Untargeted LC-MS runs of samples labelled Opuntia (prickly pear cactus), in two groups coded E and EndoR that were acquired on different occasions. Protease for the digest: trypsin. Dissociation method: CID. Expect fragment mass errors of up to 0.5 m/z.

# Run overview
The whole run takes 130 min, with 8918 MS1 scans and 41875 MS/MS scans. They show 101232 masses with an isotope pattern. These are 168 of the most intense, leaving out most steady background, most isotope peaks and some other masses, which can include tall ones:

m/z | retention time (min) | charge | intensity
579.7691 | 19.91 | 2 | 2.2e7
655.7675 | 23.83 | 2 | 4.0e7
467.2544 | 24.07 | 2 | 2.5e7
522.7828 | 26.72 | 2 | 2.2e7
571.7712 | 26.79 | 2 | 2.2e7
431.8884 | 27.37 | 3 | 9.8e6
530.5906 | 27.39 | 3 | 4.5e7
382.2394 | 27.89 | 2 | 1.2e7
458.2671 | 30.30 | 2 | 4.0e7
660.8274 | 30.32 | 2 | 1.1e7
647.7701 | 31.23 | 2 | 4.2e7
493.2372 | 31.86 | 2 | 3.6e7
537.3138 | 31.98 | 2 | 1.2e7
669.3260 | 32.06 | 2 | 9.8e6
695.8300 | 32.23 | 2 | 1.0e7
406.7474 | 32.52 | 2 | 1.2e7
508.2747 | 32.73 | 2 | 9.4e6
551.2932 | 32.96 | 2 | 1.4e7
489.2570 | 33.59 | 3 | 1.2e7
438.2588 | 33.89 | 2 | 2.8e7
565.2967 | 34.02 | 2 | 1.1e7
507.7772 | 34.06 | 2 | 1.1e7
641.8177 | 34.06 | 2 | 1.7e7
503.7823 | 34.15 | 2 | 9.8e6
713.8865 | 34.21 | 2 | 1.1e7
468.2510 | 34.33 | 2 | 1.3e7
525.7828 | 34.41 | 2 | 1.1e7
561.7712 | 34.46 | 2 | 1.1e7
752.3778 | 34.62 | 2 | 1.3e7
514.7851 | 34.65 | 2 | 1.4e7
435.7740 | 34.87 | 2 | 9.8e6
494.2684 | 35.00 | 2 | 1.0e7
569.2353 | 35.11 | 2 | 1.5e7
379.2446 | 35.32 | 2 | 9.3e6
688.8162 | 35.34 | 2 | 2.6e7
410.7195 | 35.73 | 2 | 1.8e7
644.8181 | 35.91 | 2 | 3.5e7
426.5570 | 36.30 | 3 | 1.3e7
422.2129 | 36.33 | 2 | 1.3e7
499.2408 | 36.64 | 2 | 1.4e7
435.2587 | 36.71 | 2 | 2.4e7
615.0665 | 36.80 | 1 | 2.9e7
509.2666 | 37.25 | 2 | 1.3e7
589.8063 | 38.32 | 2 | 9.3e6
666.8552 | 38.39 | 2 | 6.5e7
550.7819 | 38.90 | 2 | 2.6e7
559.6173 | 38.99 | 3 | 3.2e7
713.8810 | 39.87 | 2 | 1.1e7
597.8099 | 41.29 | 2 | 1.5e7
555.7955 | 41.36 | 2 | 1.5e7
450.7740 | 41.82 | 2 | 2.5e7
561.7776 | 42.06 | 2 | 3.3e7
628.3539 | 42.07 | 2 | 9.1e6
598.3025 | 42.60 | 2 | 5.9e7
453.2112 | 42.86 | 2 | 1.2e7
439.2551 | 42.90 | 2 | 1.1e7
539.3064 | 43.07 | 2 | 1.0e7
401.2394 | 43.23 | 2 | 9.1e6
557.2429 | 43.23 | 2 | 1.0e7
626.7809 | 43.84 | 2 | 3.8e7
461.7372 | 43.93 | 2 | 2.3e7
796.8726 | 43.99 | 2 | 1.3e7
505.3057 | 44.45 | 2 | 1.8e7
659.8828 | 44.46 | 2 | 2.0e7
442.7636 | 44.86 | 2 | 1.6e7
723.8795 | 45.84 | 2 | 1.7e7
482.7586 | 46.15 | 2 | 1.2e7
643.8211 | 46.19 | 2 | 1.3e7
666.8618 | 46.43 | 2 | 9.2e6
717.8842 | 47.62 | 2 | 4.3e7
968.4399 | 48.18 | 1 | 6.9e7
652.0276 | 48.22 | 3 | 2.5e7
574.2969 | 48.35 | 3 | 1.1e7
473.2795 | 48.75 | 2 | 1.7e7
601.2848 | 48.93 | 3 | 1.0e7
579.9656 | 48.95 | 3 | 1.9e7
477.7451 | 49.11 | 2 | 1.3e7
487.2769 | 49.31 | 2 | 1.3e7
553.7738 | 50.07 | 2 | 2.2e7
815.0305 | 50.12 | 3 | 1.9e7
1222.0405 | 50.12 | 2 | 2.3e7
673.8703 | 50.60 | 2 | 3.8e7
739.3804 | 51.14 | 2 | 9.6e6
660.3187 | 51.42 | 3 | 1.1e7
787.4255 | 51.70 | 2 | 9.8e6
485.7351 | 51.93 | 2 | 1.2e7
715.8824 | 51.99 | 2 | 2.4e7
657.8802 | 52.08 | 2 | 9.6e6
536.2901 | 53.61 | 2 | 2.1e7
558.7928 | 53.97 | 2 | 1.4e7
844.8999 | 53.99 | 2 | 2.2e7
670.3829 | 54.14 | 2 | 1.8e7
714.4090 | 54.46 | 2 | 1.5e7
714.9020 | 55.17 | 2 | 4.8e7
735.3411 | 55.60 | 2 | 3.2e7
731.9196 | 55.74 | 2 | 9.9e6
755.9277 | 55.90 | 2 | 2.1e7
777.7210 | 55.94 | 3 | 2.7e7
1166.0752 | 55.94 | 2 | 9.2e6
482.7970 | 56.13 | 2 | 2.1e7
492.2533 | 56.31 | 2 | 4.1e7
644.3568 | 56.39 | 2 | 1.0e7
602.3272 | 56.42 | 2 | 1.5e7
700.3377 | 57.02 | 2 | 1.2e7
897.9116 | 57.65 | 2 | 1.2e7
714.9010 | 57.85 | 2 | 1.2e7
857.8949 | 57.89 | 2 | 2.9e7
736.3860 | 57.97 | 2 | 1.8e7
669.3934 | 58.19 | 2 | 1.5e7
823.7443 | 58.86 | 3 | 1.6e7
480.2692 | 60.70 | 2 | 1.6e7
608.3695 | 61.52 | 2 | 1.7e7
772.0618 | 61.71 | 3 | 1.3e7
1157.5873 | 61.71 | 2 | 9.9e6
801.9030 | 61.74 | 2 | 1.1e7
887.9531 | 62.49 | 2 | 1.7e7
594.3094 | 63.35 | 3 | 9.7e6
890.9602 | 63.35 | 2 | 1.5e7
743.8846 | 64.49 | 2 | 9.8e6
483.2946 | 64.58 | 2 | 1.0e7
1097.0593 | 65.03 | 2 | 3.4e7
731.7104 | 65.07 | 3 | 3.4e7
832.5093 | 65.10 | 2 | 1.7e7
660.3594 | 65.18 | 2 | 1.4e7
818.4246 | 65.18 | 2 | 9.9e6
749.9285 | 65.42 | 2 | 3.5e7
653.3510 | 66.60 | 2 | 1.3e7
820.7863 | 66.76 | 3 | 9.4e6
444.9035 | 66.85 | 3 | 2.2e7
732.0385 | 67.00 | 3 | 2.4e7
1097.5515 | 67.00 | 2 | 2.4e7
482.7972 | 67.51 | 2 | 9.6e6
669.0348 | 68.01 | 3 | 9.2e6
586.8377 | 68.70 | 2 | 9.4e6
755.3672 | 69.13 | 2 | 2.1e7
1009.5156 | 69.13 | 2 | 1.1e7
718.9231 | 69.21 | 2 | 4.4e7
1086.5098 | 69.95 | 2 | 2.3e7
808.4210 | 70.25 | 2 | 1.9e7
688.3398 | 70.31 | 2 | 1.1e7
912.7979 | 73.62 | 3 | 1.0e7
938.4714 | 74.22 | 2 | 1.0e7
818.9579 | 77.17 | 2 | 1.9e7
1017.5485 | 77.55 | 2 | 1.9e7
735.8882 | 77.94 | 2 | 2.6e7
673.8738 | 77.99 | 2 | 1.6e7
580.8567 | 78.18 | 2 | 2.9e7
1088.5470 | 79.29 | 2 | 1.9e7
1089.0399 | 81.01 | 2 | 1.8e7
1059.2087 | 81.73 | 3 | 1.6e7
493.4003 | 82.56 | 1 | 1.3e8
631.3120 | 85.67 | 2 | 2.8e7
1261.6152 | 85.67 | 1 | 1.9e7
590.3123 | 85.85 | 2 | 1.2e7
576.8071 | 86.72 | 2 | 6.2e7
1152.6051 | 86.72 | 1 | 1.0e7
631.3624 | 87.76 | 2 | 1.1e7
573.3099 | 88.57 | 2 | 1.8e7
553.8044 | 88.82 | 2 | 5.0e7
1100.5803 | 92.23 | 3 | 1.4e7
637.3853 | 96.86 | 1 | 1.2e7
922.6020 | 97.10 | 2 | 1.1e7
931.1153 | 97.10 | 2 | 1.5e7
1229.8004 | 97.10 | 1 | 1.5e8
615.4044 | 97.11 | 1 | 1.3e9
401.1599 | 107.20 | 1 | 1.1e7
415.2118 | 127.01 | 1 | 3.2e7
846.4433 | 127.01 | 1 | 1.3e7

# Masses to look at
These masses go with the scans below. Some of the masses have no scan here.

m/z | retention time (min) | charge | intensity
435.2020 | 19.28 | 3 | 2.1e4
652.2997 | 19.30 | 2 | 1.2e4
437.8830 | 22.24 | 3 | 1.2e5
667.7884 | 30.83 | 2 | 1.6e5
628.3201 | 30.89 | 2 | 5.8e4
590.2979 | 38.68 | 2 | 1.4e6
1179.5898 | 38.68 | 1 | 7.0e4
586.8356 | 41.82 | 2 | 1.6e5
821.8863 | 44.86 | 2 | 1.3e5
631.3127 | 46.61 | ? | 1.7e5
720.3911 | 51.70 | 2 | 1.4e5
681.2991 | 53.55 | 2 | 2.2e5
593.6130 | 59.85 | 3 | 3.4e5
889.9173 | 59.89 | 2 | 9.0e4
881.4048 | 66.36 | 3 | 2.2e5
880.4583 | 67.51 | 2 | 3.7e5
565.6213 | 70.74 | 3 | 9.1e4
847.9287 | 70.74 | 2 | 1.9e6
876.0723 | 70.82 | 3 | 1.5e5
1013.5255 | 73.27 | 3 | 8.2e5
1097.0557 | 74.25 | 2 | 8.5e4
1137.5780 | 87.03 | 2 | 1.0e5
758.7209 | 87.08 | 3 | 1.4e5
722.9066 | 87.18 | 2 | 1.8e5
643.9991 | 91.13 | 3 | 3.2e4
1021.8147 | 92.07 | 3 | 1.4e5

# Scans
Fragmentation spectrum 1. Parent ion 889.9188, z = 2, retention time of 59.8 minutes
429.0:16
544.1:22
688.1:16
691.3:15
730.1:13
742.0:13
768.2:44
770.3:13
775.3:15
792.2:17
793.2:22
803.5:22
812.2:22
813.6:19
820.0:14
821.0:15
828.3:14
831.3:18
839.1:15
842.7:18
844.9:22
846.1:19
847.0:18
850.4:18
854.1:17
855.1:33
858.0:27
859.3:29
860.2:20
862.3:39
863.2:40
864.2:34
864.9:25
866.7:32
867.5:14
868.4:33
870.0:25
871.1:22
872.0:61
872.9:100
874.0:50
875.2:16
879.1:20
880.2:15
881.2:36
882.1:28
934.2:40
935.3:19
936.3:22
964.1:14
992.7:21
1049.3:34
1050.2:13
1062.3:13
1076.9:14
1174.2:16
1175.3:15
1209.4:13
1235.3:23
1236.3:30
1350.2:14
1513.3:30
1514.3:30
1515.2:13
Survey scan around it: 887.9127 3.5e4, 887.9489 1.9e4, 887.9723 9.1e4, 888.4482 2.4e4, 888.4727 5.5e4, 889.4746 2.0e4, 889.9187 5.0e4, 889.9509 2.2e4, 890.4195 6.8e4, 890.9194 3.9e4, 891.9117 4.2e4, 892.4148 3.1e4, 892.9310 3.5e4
Ranked matches: {"HQYDWDAATAANFLR": "99%"}
Peak identities:
429.0  b3
544.1  b4
691.3  y6
730.1  b5
792.2  y7
863.2  y8
881.2  precursor-H2O++
934.2  y9
935.3  y9 13C
1049.3  y10
1050.2  y10 13C
1235.3  y11

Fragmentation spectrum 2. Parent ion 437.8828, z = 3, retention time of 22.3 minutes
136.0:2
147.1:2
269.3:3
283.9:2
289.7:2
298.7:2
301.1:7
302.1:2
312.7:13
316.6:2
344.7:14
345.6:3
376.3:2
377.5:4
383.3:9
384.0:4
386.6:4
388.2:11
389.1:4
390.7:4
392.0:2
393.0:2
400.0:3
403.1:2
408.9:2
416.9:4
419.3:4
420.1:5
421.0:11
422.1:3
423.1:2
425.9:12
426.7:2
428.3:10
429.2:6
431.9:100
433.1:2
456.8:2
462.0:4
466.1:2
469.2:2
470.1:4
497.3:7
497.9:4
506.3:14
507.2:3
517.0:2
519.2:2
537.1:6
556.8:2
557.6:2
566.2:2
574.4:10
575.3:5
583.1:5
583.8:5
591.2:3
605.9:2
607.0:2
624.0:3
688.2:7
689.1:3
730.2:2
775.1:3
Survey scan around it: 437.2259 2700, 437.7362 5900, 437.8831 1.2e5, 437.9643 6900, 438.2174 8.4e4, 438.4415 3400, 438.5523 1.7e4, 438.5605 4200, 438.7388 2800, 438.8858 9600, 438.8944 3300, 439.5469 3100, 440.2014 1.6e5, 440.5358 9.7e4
Ranked matches: {"YHVHSPESLDK": "99%"}
Peak identities:
301.1  b2
312.7  b5++
344.7  y6++
383.3  b10-H2O+++ or y10+++
388.2  y7++
400.0  b3
425.9  b7++
431.9  precursor-H2O+++
456.8  y8++
462.0  y4
469.2  b8++
506.3  y9++
537.1  b4
574.4  b10-H2O++ or y10++
591.2  y5
624.0  b5
688.2  y6
689.1  y6 13C
775.1  y7

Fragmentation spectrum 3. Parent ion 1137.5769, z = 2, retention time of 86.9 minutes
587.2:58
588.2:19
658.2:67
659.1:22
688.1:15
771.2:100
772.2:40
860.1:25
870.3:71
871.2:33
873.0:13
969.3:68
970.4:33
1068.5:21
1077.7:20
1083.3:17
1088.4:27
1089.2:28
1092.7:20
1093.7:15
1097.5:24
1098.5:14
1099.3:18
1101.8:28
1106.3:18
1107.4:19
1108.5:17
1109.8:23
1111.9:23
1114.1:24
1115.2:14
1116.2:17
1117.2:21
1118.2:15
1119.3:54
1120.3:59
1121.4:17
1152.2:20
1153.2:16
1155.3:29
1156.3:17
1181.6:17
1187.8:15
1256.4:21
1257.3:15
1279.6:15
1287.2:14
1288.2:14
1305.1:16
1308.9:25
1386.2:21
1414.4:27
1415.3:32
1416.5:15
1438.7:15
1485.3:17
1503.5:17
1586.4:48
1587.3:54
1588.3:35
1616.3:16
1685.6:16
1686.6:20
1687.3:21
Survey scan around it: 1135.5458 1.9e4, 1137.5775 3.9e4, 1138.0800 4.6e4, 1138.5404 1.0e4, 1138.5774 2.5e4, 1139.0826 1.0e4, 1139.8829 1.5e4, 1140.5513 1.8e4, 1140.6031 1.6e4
Ranked matches: {"TQDDEVGDGTTSVVVLAGELLR": "99%"}
Peak identities:
587.2  y5
588.2  y5 13C
658.2  y6
659.1  y6 13C
688.1  b6
771.2  y7
772.2  y7 13C
860.1  b8
870.3  y8
871.2  y8 13C
969.3  y9
970.4  y9 13C
1068.5  y10
1119.3  b11
1155.3  y11
1156.3  y11 13C
1256.4  y12
1257.3  y12 13C
1287.2  b13-H2O
1288.2  b13-NH3
1414.4  y14
1485.3  b15-H2O
1503.5  b15
1586.4  y16
1587.3  y16 13C
1685.6  y17
1686.6  y17 13C

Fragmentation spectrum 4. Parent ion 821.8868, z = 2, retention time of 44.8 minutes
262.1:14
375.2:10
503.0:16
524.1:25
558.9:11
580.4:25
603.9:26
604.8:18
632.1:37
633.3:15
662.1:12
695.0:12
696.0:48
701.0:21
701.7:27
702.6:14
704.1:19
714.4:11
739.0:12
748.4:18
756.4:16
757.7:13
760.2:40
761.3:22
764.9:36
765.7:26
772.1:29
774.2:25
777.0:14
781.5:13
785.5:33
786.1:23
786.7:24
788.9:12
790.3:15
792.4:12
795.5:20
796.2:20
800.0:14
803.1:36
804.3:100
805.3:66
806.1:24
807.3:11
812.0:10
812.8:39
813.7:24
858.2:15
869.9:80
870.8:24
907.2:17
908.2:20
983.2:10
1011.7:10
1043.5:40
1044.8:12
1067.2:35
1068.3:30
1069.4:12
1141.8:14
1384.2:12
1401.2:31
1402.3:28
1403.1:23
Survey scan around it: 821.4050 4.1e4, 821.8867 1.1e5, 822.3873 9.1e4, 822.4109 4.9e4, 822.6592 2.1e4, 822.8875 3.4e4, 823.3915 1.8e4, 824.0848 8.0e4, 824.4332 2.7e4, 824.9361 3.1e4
Ranked matches: {"LQGNYC[Carbamidomethyl]FQEQLSR": "99%"}
Peak identities:
262.1  y2
375.2  y3
503.0  y4
632.1  y5
633.3  y5 13C
760.2  y6
761.3  y6 13C
812.8  precursor-H2O++
907.2  y7
1067.2  y8
1068.3  y8 13C
1401.2  y11
1402.3  y11 13C

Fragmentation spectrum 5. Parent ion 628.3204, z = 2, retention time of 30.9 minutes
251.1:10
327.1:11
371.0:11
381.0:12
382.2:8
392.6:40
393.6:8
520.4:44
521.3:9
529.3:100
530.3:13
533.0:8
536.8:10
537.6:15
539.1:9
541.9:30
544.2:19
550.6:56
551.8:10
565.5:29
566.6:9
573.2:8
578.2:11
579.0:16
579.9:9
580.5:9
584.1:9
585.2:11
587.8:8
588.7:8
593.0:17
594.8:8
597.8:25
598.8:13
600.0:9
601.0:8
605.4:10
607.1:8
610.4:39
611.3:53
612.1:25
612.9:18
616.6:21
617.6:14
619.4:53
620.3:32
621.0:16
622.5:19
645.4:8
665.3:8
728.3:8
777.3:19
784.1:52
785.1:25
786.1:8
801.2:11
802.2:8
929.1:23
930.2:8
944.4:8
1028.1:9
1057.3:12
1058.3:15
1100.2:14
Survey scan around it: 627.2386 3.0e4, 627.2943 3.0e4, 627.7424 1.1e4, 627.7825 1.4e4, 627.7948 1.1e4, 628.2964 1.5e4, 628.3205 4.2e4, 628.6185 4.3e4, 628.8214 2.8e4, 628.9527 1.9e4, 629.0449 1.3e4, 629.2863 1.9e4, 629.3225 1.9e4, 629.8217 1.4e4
Ranked matches: {"VVQQEQYSFK": "70%"}
Peak identities:
327.1  b3
381.0  y3
529.3  y8++
544.2  y4
579.0  y9++
584.1  b5
619.4  precursor-H2O++
944.4  b8-H2O

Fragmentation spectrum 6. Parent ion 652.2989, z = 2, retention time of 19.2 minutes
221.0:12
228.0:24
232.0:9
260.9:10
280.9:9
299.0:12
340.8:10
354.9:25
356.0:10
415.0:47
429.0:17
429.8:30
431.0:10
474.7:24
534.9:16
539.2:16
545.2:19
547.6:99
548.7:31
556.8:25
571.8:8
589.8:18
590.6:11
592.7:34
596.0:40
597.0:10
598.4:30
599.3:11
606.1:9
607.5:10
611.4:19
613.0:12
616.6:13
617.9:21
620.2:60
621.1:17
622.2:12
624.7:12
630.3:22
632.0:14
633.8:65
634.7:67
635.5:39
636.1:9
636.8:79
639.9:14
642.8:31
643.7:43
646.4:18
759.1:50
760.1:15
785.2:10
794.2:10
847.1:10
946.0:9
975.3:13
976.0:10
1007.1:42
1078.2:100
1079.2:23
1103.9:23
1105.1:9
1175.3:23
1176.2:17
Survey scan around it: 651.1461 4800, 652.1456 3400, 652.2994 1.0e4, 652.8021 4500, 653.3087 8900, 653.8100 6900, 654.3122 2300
Ranked matches: {"KAESEYGSGYGR": "90%"}
Peak identities:
232.0  y2
539.2  y5
545.2  b5
596.0  y6
597.0  y6 13C
642.8  precursor-H2O++
759.1  y7
760.1  y7 13C
975.3  y9
1175.3  y11
1176.2  y11 13C

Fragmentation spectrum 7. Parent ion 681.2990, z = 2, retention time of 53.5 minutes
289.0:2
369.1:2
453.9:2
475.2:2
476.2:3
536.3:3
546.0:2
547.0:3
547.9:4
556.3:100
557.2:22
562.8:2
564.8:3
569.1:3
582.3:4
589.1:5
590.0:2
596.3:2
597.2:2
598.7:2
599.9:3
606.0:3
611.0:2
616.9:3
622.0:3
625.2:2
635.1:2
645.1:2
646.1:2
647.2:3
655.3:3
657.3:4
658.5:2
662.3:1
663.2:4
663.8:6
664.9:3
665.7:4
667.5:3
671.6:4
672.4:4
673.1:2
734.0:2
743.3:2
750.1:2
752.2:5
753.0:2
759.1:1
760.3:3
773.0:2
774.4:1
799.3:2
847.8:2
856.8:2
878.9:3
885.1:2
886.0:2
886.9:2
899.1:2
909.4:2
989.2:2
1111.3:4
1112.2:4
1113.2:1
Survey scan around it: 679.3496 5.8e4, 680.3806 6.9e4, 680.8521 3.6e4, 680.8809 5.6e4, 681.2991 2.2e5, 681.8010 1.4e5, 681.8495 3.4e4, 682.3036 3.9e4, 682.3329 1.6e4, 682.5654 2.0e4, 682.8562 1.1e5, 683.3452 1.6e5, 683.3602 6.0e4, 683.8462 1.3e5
Ranked matches: {"YSPDFYNWNR": "99%"}
Peak identities:
289.0  y2
475.2  y3
556.3  y8++
589.1  y4
590.0  y4 13C
752.2  y5
753.0  y5 13C
1111.3  y8

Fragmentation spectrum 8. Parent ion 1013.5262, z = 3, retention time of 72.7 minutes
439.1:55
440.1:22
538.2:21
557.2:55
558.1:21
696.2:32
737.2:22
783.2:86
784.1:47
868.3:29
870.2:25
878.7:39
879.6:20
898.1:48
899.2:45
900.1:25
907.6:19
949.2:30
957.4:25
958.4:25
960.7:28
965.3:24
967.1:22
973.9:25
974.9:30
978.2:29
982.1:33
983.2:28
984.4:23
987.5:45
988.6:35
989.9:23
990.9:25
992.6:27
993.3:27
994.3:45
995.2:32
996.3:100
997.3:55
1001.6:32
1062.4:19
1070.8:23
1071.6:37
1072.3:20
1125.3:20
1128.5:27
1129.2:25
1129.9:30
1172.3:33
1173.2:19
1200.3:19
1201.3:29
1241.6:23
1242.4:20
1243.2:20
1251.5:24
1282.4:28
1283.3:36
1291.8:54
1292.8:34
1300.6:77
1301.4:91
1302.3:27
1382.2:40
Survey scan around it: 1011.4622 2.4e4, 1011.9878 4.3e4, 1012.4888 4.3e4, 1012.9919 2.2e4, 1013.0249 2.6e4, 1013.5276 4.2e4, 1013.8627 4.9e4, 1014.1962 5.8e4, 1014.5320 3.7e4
Ranked matches: {"KTVDIPPSALAFDATTGAGTIIDSGTVYTR": "90%"}
Peak identities:
439.1  y3
440.1  y3 13C
538.2  y4
557.2  b5
558.1  b5 13C
696.2  y6
783.2  y7
784.1  y7 13C
878.7  b18++
907.6  b19++
958.4  b20++
973.9  y19++
993.3  y9-H2O
1062.4  b22-NH3++ or b22-H2O++
1070.8  b22++
1128.5  b23++
1172.3  b24++
1241.6  y25++
1251.5  b26++
1282.4  y12
1300.6  b27++
1382.2  b28++

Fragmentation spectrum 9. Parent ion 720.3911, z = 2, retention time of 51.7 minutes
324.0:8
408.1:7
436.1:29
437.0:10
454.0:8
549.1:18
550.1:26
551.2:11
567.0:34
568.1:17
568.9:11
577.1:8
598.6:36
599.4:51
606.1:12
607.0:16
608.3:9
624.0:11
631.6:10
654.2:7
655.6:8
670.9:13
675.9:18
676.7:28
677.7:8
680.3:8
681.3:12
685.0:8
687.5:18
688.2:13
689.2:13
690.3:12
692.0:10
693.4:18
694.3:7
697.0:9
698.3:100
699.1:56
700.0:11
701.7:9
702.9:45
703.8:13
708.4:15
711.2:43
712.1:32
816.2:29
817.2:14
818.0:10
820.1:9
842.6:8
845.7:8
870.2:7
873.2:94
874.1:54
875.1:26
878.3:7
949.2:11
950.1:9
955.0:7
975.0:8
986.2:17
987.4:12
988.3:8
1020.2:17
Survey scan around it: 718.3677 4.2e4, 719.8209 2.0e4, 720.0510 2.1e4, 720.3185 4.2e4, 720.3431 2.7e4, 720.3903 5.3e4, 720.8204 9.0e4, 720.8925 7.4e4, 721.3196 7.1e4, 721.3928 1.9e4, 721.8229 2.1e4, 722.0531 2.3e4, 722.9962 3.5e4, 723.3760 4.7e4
Ranked matches: {"ENPLLGPSSDALVK": "90%"}
Peak identities:
324.0  b3-NH3
436.1  b4-H2O
454.0  b4
549.1  b5-H2O
550.1  b5-NH3 or y11++
567.0  b5
568.1  b5 13C
598.6  y12++
606.1  b6-H2O
607.0  b6-NH3
624.0  b6
655.6  y13++
711.2  precursor-H2O++
816.2  y8
817.2  y8 13C
873.2  y9
874.1  y9 13C
878.3  b9-NH3
986.2  y10
987.4  y10 13C

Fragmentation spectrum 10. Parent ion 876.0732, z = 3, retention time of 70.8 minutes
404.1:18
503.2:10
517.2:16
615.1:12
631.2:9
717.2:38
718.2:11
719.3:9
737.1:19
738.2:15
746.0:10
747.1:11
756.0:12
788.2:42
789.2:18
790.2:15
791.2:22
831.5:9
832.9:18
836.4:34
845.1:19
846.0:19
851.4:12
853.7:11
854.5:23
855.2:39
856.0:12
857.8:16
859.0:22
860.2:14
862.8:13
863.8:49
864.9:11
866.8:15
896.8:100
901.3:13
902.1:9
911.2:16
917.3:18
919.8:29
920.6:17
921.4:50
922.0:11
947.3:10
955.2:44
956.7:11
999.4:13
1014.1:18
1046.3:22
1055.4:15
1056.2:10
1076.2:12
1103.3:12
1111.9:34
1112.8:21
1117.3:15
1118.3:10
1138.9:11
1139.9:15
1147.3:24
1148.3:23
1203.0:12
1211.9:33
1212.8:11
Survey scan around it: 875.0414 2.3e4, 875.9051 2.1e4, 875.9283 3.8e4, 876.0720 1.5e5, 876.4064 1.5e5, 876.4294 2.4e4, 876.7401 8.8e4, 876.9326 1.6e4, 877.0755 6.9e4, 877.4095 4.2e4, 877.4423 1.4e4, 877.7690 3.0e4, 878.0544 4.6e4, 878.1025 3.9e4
Ranked matches: {"DTLMM[Oxidation]GADHYQTESEIASLLAEGK": "50%", "DTLM[Oxidation]MGADHYQTESEIASLLAEGK": "40%"}
The peaks do not settle the modification site.
Peak identities, assuming the first:
404.1  y4
517.2  y5
717.2  y7
718.2  y7 13C
788.2  y8
789.2  y8 13C
851.4  b8
863.8  b15++
919.8  b16++
955.2  b17++
1055.4  b19++
1111.9  b20++
1211.9  b22++

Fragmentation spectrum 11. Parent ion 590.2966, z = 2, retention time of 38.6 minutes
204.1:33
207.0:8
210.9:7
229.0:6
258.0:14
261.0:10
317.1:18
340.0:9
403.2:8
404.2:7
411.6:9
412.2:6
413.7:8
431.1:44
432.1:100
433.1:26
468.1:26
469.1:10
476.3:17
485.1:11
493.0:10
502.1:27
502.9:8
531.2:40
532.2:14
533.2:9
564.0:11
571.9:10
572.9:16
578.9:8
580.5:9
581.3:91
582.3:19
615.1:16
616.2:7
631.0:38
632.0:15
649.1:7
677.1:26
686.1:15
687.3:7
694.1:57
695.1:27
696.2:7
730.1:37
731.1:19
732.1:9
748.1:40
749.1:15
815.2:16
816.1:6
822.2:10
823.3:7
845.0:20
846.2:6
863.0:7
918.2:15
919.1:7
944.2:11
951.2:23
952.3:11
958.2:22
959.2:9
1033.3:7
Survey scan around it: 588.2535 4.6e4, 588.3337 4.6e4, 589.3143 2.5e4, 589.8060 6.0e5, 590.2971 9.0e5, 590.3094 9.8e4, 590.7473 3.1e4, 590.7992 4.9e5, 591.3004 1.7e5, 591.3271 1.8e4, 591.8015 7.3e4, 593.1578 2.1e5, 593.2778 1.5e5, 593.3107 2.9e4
Ranked matches: {"EVEQYVDIGK": "99%"}
Peak identities:
204.1  y2
210.9  b2-H2O
229.0  b2
317.1  y3
340.0  b3-H2O
411.6  y7++
432.1  y4
433.1  y4 13C
468.1  b4-H2O
476.3  y8++
531.2  y5
532.2  y5 13C
581.3  precursor-H2O++
631.0  b5-H2O
632.0  b5-H2O 13C
649.1  b5
694.1  y6
695.1  y6 13C
730.1  b6-H2O
731.1  b6-H2O 13C
748.1  b6
749.1  b6 13C
822.2  y7
951.2  y8
952.3  y8 13C
958.2  b8-H2O
959.2  b8-H2O 13C
1033.3  b9

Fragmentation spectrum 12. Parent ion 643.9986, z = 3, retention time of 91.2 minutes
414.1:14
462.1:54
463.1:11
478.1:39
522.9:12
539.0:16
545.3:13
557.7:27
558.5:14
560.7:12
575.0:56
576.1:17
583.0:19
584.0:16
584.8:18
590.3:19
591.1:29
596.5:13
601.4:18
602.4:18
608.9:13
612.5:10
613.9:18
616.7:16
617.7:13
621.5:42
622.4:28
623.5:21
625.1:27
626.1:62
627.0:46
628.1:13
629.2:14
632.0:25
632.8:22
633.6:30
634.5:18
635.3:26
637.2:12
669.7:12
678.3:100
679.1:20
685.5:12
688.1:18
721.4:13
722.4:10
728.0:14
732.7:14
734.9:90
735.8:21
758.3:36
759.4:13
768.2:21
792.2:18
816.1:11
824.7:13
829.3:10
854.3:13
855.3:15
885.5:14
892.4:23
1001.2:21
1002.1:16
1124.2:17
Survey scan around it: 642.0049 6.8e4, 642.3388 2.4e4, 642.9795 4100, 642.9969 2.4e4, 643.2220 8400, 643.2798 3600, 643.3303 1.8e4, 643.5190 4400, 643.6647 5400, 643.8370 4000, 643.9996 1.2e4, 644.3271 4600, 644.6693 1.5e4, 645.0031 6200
Ranked matches: {"AHADVFNVFLQILDDGR": "99%"}
Peak identities:
462.1  y4
463.1  y4 13C
557.7  b10++
575.0  y5
576.1  y5 13C
621.5  b11++
678.3  b12++
688.1  y6
734.9  b13++
768.2  y13++
792.2  b14++
816.1  y7
854.3  b8
1001.2  b9
1002.1  b9 13C

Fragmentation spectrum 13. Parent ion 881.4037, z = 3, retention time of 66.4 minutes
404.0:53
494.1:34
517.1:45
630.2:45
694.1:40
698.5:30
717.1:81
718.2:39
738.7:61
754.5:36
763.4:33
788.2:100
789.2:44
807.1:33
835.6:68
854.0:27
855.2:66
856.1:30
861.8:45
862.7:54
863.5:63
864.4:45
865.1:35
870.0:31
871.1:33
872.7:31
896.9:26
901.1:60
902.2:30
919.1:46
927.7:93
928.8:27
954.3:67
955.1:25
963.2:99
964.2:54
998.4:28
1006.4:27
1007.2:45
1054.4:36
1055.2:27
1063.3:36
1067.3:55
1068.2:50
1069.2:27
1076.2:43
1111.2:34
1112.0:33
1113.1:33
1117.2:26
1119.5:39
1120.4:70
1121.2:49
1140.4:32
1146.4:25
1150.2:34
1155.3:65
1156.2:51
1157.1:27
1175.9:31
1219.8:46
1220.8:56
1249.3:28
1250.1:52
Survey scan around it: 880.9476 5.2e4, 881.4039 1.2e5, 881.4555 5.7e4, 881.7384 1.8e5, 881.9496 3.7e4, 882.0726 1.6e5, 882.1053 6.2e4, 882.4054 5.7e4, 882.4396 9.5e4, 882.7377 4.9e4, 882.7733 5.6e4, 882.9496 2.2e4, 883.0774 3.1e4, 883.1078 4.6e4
Ranked matches: {"DTLM[Oxidation]M[Oxidation]GADHYQTESEIASLLAEGK": "98%"}
Peak identities:
404.0  y4
517.1  y5
630.2  y6
698.5  b12++
717.1  y7
718.2  y7 13C
738.7  y14++
763.4  b13++
788.2  y8
789.2  y8 13C
807.1  b14++
871.1  b15++
927.7  b16++
963.2  b17++
998.4  b18-NH3++ or b18-H2O++
1007.2  b18++
1063.3  b19++
1117.2  y11
1146.4  b21-H2O++
1155.3  b21++
1219.8  b22++

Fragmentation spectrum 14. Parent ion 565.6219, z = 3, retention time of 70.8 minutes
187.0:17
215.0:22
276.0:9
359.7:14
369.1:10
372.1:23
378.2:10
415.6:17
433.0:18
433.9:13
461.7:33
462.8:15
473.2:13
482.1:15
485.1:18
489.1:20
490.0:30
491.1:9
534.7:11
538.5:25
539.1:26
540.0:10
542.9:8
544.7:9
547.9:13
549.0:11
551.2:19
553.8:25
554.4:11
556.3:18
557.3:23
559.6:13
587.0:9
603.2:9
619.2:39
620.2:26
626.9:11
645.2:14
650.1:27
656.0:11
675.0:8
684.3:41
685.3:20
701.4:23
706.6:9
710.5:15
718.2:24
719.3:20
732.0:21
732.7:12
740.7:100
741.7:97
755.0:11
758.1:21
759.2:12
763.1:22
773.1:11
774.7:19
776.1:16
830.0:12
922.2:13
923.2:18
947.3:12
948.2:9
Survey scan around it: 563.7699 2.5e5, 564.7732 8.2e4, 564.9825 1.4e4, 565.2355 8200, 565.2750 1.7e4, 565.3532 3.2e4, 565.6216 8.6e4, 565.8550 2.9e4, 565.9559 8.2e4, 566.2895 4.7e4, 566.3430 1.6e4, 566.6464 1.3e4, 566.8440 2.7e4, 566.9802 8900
Ranked matches: {"DVLDGSSVGFVETLEK": "99%"}
Peak identities:
187.0  a2
215.0  b2
276.0  y2
372.1  y3-NH3
415.6  b9++
461.7  y8++
482.1  b5-H2O
489.1  b10++
490.0  y4
491.1  y4 13C
559.6  precursor-H2O+++
587.0  b6
603.2  b12++
619.2  y5
626.9  y12++
684.3  y13++
710.5  b14++
718.2  y6
740.7  y14++
773.1  b8
774.7  b15++
922.2  y8

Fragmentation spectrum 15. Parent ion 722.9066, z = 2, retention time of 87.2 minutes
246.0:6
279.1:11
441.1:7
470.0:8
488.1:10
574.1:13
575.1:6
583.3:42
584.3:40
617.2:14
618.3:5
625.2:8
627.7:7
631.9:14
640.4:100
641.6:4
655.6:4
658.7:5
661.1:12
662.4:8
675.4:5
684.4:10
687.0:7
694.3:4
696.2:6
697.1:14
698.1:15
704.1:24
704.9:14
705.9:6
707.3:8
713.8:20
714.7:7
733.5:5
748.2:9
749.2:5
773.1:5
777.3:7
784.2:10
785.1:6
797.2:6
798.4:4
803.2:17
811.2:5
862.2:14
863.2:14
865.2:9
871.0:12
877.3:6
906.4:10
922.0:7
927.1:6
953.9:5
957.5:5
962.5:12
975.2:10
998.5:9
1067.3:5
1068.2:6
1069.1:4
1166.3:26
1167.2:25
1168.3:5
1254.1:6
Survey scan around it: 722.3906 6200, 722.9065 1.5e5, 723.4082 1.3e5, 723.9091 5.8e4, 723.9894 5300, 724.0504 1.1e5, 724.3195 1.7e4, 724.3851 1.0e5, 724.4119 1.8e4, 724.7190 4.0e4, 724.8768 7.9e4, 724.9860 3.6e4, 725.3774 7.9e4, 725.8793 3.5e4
Ranked matches: {"LENIINSSPVVLF": "99%"}
Peak identities:
279.1  y2
470.0  b4
574.1  y5
575.1  y5 13C
583.3  b5
661.1  y6
697.1  b6
713.8  precursor-H2O++
748.2  y7
749.2  y7 13C
784.2  b7
785.1  b7 13C
862.2  y8
871.0  b8
975.2  y9
1067.3  b10
1166.3  b11

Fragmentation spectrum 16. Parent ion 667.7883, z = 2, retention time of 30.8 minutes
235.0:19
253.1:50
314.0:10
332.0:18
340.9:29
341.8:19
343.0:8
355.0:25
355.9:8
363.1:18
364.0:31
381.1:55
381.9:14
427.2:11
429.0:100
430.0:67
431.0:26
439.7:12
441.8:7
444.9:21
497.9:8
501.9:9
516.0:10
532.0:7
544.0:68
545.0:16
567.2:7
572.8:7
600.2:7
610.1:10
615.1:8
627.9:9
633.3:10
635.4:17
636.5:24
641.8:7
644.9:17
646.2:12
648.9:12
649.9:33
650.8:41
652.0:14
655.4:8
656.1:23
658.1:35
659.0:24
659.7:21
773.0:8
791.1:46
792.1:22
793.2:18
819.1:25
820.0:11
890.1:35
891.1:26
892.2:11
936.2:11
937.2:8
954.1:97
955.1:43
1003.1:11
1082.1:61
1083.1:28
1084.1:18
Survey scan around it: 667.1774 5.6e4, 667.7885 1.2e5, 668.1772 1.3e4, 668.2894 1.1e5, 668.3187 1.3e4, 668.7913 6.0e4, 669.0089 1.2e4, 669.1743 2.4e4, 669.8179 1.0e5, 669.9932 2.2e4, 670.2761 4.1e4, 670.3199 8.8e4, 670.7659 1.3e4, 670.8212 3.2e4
Ranked matches: {"DSEIAM[Oxidation]GAYQPH": "99%"}
Peak identities:
253.1  y2
332.0  b3
381.1  y3
381.9  y3 13C
444.9  b4
497.9  b5-H2O
516.0  b5
544.0  y4
545.0  y4 13C
610.1  y11++
615.1  y5
644.9  b6-H2O
773.0  b8-H2O
791.1  b8
792.1  b8 13C
819.1  y7
820.0  y7 13C
890.1  y8
936.2  b9-H2O
937.2  b9-H2O 13C
954.1  b9
955.1  b9 13C
1003.1  y9
1082.1  b10
1083.1  b10 13C

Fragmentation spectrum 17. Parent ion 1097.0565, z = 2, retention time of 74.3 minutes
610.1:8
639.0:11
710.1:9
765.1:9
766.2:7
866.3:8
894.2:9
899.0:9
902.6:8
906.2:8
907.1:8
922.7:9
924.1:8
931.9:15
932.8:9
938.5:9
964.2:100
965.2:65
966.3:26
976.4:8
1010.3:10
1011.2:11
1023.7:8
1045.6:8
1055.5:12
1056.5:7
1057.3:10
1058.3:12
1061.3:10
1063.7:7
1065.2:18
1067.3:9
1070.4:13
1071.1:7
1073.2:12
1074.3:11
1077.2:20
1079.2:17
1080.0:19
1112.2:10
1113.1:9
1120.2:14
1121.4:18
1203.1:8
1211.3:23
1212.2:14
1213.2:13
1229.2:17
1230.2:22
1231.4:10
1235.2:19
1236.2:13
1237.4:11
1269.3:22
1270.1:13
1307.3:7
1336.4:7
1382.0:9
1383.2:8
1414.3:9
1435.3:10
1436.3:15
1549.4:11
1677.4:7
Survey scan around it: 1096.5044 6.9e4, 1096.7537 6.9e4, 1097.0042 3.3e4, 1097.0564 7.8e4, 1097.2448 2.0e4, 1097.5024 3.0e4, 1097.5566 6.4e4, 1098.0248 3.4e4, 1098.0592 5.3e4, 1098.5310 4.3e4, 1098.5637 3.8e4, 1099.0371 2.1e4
Ranked matches: {"SSGVN[Deamidated]AGALTVDGVPIDSYLTR": "65%"}
Peak identities:
639.0  y5
931.9  y18++
964.2  y8
965.2  y8 13C
1073.2  b12
1112.2  b13-H2O
1120.2  y10
1211.3  b14-H2O
1229.2  b14
1235.2  y11
1236.2  y11 13C
1435.3  y13

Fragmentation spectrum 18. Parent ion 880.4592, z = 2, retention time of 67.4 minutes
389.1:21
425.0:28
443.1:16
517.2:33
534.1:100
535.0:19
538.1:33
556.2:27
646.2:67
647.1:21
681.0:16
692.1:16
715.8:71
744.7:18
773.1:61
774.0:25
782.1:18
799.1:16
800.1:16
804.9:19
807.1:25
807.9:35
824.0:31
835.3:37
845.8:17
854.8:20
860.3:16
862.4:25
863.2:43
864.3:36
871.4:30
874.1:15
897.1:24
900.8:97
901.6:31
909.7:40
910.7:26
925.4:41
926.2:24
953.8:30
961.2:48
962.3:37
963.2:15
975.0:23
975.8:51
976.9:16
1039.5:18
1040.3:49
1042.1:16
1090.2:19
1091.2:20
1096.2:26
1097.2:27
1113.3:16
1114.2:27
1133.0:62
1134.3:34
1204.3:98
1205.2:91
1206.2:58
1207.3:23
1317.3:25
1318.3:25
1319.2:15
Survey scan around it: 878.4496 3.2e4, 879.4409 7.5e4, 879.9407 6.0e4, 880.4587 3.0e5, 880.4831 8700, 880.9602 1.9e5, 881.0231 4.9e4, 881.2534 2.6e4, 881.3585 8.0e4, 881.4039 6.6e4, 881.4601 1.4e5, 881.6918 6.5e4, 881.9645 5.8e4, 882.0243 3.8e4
Ranked matches: {"ESLLINESDIEQTLR": "99%"}
Peak identities:
389.1  y3
425.0  b4-H2O
443.1  b4
517.2  y4
538.1  b5-H2O
556.2  b5
646.2  y5
647.1  y5 13C
715.8  y12++
782.1  b7-NH3
799.1  b7
871.4  precursor-H2O++
874.1  y7
961.2  y8
962.3  y8 13C
1090.2  y9
1097.2  b10-NH3
1114.2  b10
1204.3  y10
1205.2  y10 13C
1317.3  y11
1318.3  y11 13C

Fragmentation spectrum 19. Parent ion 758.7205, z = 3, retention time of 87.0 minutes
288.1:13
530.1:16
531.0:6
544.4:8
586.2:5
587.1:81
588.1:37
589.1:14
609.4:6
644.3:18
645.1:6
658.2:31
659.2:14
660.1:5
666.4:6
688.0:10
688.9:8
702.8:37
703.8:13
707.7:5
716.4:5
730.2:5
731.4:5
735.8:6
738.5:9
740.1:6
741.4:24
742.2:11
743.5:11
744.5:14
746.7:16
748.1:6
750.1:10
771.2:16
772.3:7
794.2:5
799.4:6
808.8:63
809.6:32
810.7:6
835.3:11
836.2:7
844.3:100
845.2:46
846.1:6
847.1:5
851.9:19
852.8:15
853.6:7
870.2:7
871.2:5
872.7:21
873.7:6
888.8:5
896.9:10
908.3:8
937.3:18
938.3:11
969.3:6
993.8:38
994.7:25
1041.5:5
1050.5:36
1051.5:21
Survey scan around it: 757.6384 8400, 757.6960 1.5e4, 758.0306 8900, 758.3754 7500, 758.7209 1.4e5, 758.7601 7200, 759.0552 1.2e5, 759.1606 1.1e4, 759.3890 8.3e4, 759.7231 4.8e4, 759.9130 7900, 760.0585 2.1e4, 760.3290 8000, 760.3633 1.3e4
The same neutral mass as scan 3, in a different charge state and at about the same time. Recurring here: scan 3's b6, y5, y6, y7 and y9.
Ranked matches: {"TQDDEVGDGTTSVVVLAGELLR": "99%"}
Peak identities:
288.1  y2
530.1  y4
531.0  y4 13C
587.1  y5
588.1  y5 13C
644.3  b13-H2O++
658.2  y6
659.2  y6 13C
688.0  b6
702.8  b14++
707.7  y14++
771.2  y7
772.3  y7 13C
808.8  b16++
835.3  b17-H2O++
844.3  b17++
872.7  b18++
908.3  y18++
937.3  b19++
969.3  y9
993.8  b20++
1041.5  b21-H2O++
1050.5  b21++

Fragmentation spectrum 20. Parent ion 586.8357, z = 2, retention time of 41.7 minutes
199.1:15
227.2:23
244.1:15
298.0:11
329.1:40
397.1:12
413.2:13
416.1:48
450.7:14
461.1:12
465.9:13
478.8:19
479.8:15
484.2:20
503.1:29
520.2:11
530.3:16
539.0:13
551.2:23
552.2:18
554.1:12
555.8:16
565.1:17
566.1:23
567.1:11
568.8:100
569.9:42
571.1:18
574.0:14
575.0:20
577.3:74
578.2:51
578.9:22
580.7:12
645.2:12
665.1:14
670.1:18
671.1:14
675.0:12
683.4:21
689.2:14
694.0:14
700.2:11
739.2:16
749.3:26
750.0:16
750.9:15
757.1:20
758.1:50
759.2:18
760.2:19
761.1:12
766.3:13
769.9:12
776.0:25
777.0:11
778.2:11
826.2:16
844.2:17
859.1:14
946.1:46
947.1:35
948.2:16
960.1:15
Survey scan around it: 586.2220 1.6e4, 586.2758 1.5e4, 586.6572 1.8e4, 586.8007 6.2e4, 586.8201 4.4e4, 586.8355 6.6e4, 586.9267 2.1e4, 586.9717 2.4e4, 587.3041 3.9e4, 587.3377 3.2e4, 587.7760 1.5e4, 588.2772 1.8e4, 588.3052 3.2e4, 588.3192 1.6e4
Ranked matches: {"SLLVAVSSSPGR": "55%"}
Peak identities:
329.1  y3
413.2  b4
416.1  y4
484.2  b5
503.1  y5
577.3  precursor-H2O++
689.2  y7
760.2  y8

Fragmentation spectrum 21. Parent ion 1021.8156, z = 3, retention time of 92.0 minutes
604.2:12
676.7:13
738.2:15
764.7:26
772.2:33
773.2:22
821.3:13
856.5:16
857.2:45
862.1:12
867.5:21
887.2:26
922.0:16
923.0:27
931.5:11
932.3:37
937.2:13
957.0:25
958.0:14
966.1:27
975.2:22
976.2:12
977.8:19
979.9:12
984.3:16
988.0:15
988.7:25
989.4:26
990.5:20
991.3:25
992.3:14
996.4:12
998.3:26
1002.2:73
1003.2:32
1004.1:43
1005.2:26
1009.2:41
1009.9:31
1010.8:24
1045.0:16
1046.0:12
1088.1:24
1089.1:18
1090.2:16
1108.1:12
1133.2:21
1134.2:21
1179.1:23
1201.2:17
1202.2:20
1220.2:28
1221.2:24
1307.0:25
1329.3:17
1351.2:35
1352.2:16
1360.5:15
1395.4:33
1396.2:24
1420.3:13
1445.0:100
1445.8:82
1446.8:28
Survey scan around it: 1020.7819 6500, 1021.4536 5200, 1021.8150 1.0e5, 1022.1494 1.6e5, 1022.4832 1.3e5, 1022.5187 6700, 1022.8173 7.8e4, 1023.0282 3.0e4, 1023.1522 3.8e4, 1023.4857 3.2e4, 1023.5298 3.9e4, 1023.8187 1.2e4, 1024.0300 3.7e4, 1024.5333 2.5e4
Ranked matches: {"TDLTDDENALLQQALAMSMDDPASTAAVR": "90%"}
Peak identities:
604.2  y6
764.7  b14++
772.2  y8
821.3  b15++
857.2  b16++
887.2  y9
932.3  y18++
957.0  b9-H2O or b18-H2O++
975.2  b9
976.2  b9 13C
984.3  y10-H2O
988.7  y19++
1002.2  y10
1003.2  y10 13C
1045.0  y20++
1088.1  b10
1089.1  b10 13C
1133.2  y11
1201.2  b11
1202.2  y23++ or y12-H2O
1220.2  y12
1221.2  y12 13C
1329.3  b12
1351.2  y13
1352.2  y13 13C
1395.4  b27++
1445.0  b28++

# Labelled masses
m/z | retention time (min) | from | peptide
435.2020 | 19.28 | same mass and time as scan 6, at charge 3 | KAESEYGSGYGR
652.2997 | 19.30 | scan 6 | KAESEYGSGYGR
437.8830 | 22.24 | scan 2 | YHVHSPESLDK
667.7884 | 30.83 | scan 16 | DSEIAM[Oxidation]GAYQPH
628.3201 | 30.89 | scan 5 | VVQQEQYSFK (uncertain)
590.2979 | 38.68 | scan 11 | EVEQYVDIGK
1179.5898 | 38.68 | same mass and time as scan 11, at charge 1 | EVEQYVDIGK
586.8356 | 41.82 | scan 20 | SLLVAVSSSPGR (uncertain)
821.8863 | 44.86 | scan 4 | LQGNYC[Carbamidomethyl]FQEQLSR
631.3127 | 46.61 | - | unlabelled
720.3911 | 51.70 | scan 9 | ENPLLGPSSDALVK
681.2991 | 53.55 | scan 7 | YSPDFYNWNR
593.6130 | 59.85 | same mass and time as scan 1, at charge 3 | HQYDWDAATAANFLR
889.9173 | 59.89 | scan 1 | HQYDWDAATAANFLR
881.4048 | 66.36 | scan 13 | DTLM[Oxidation]M[Oxidation]GADHYQTESEIASLLAEGK
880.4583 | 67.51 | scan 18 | ESLLINESDIEQTLR
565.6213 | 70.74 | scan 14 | DVLDGSSVGFVETLEK
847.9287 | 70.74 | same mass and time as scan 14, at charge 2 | DVLDGSSVGFVETLEK
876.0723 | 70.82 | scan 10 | DTLMM[Oxidation]GADHYQTESEIASLLAEGK (site uncertain)
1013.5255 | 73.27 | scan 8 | KTVDIPPSALAFDATTGAGTIIDSGTVYTR
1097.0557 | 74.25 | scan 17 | SSGVN[Deamidated]AGALTVDGVPIDSYLTR (uncertain)
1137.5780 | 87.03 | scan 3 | TQDDEVGDGTTSVVVLAGELLR
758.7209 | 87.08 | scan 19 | TQDDEVGDGTTSVVVLAGELLR
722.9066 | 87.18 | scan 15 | LENIINSSPVVLF
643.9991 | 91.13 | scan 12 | AHADVFNVFLQILDDGR
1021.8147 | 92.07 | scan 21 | TDLTDDENALLQQALAMSMDDPASTAAVR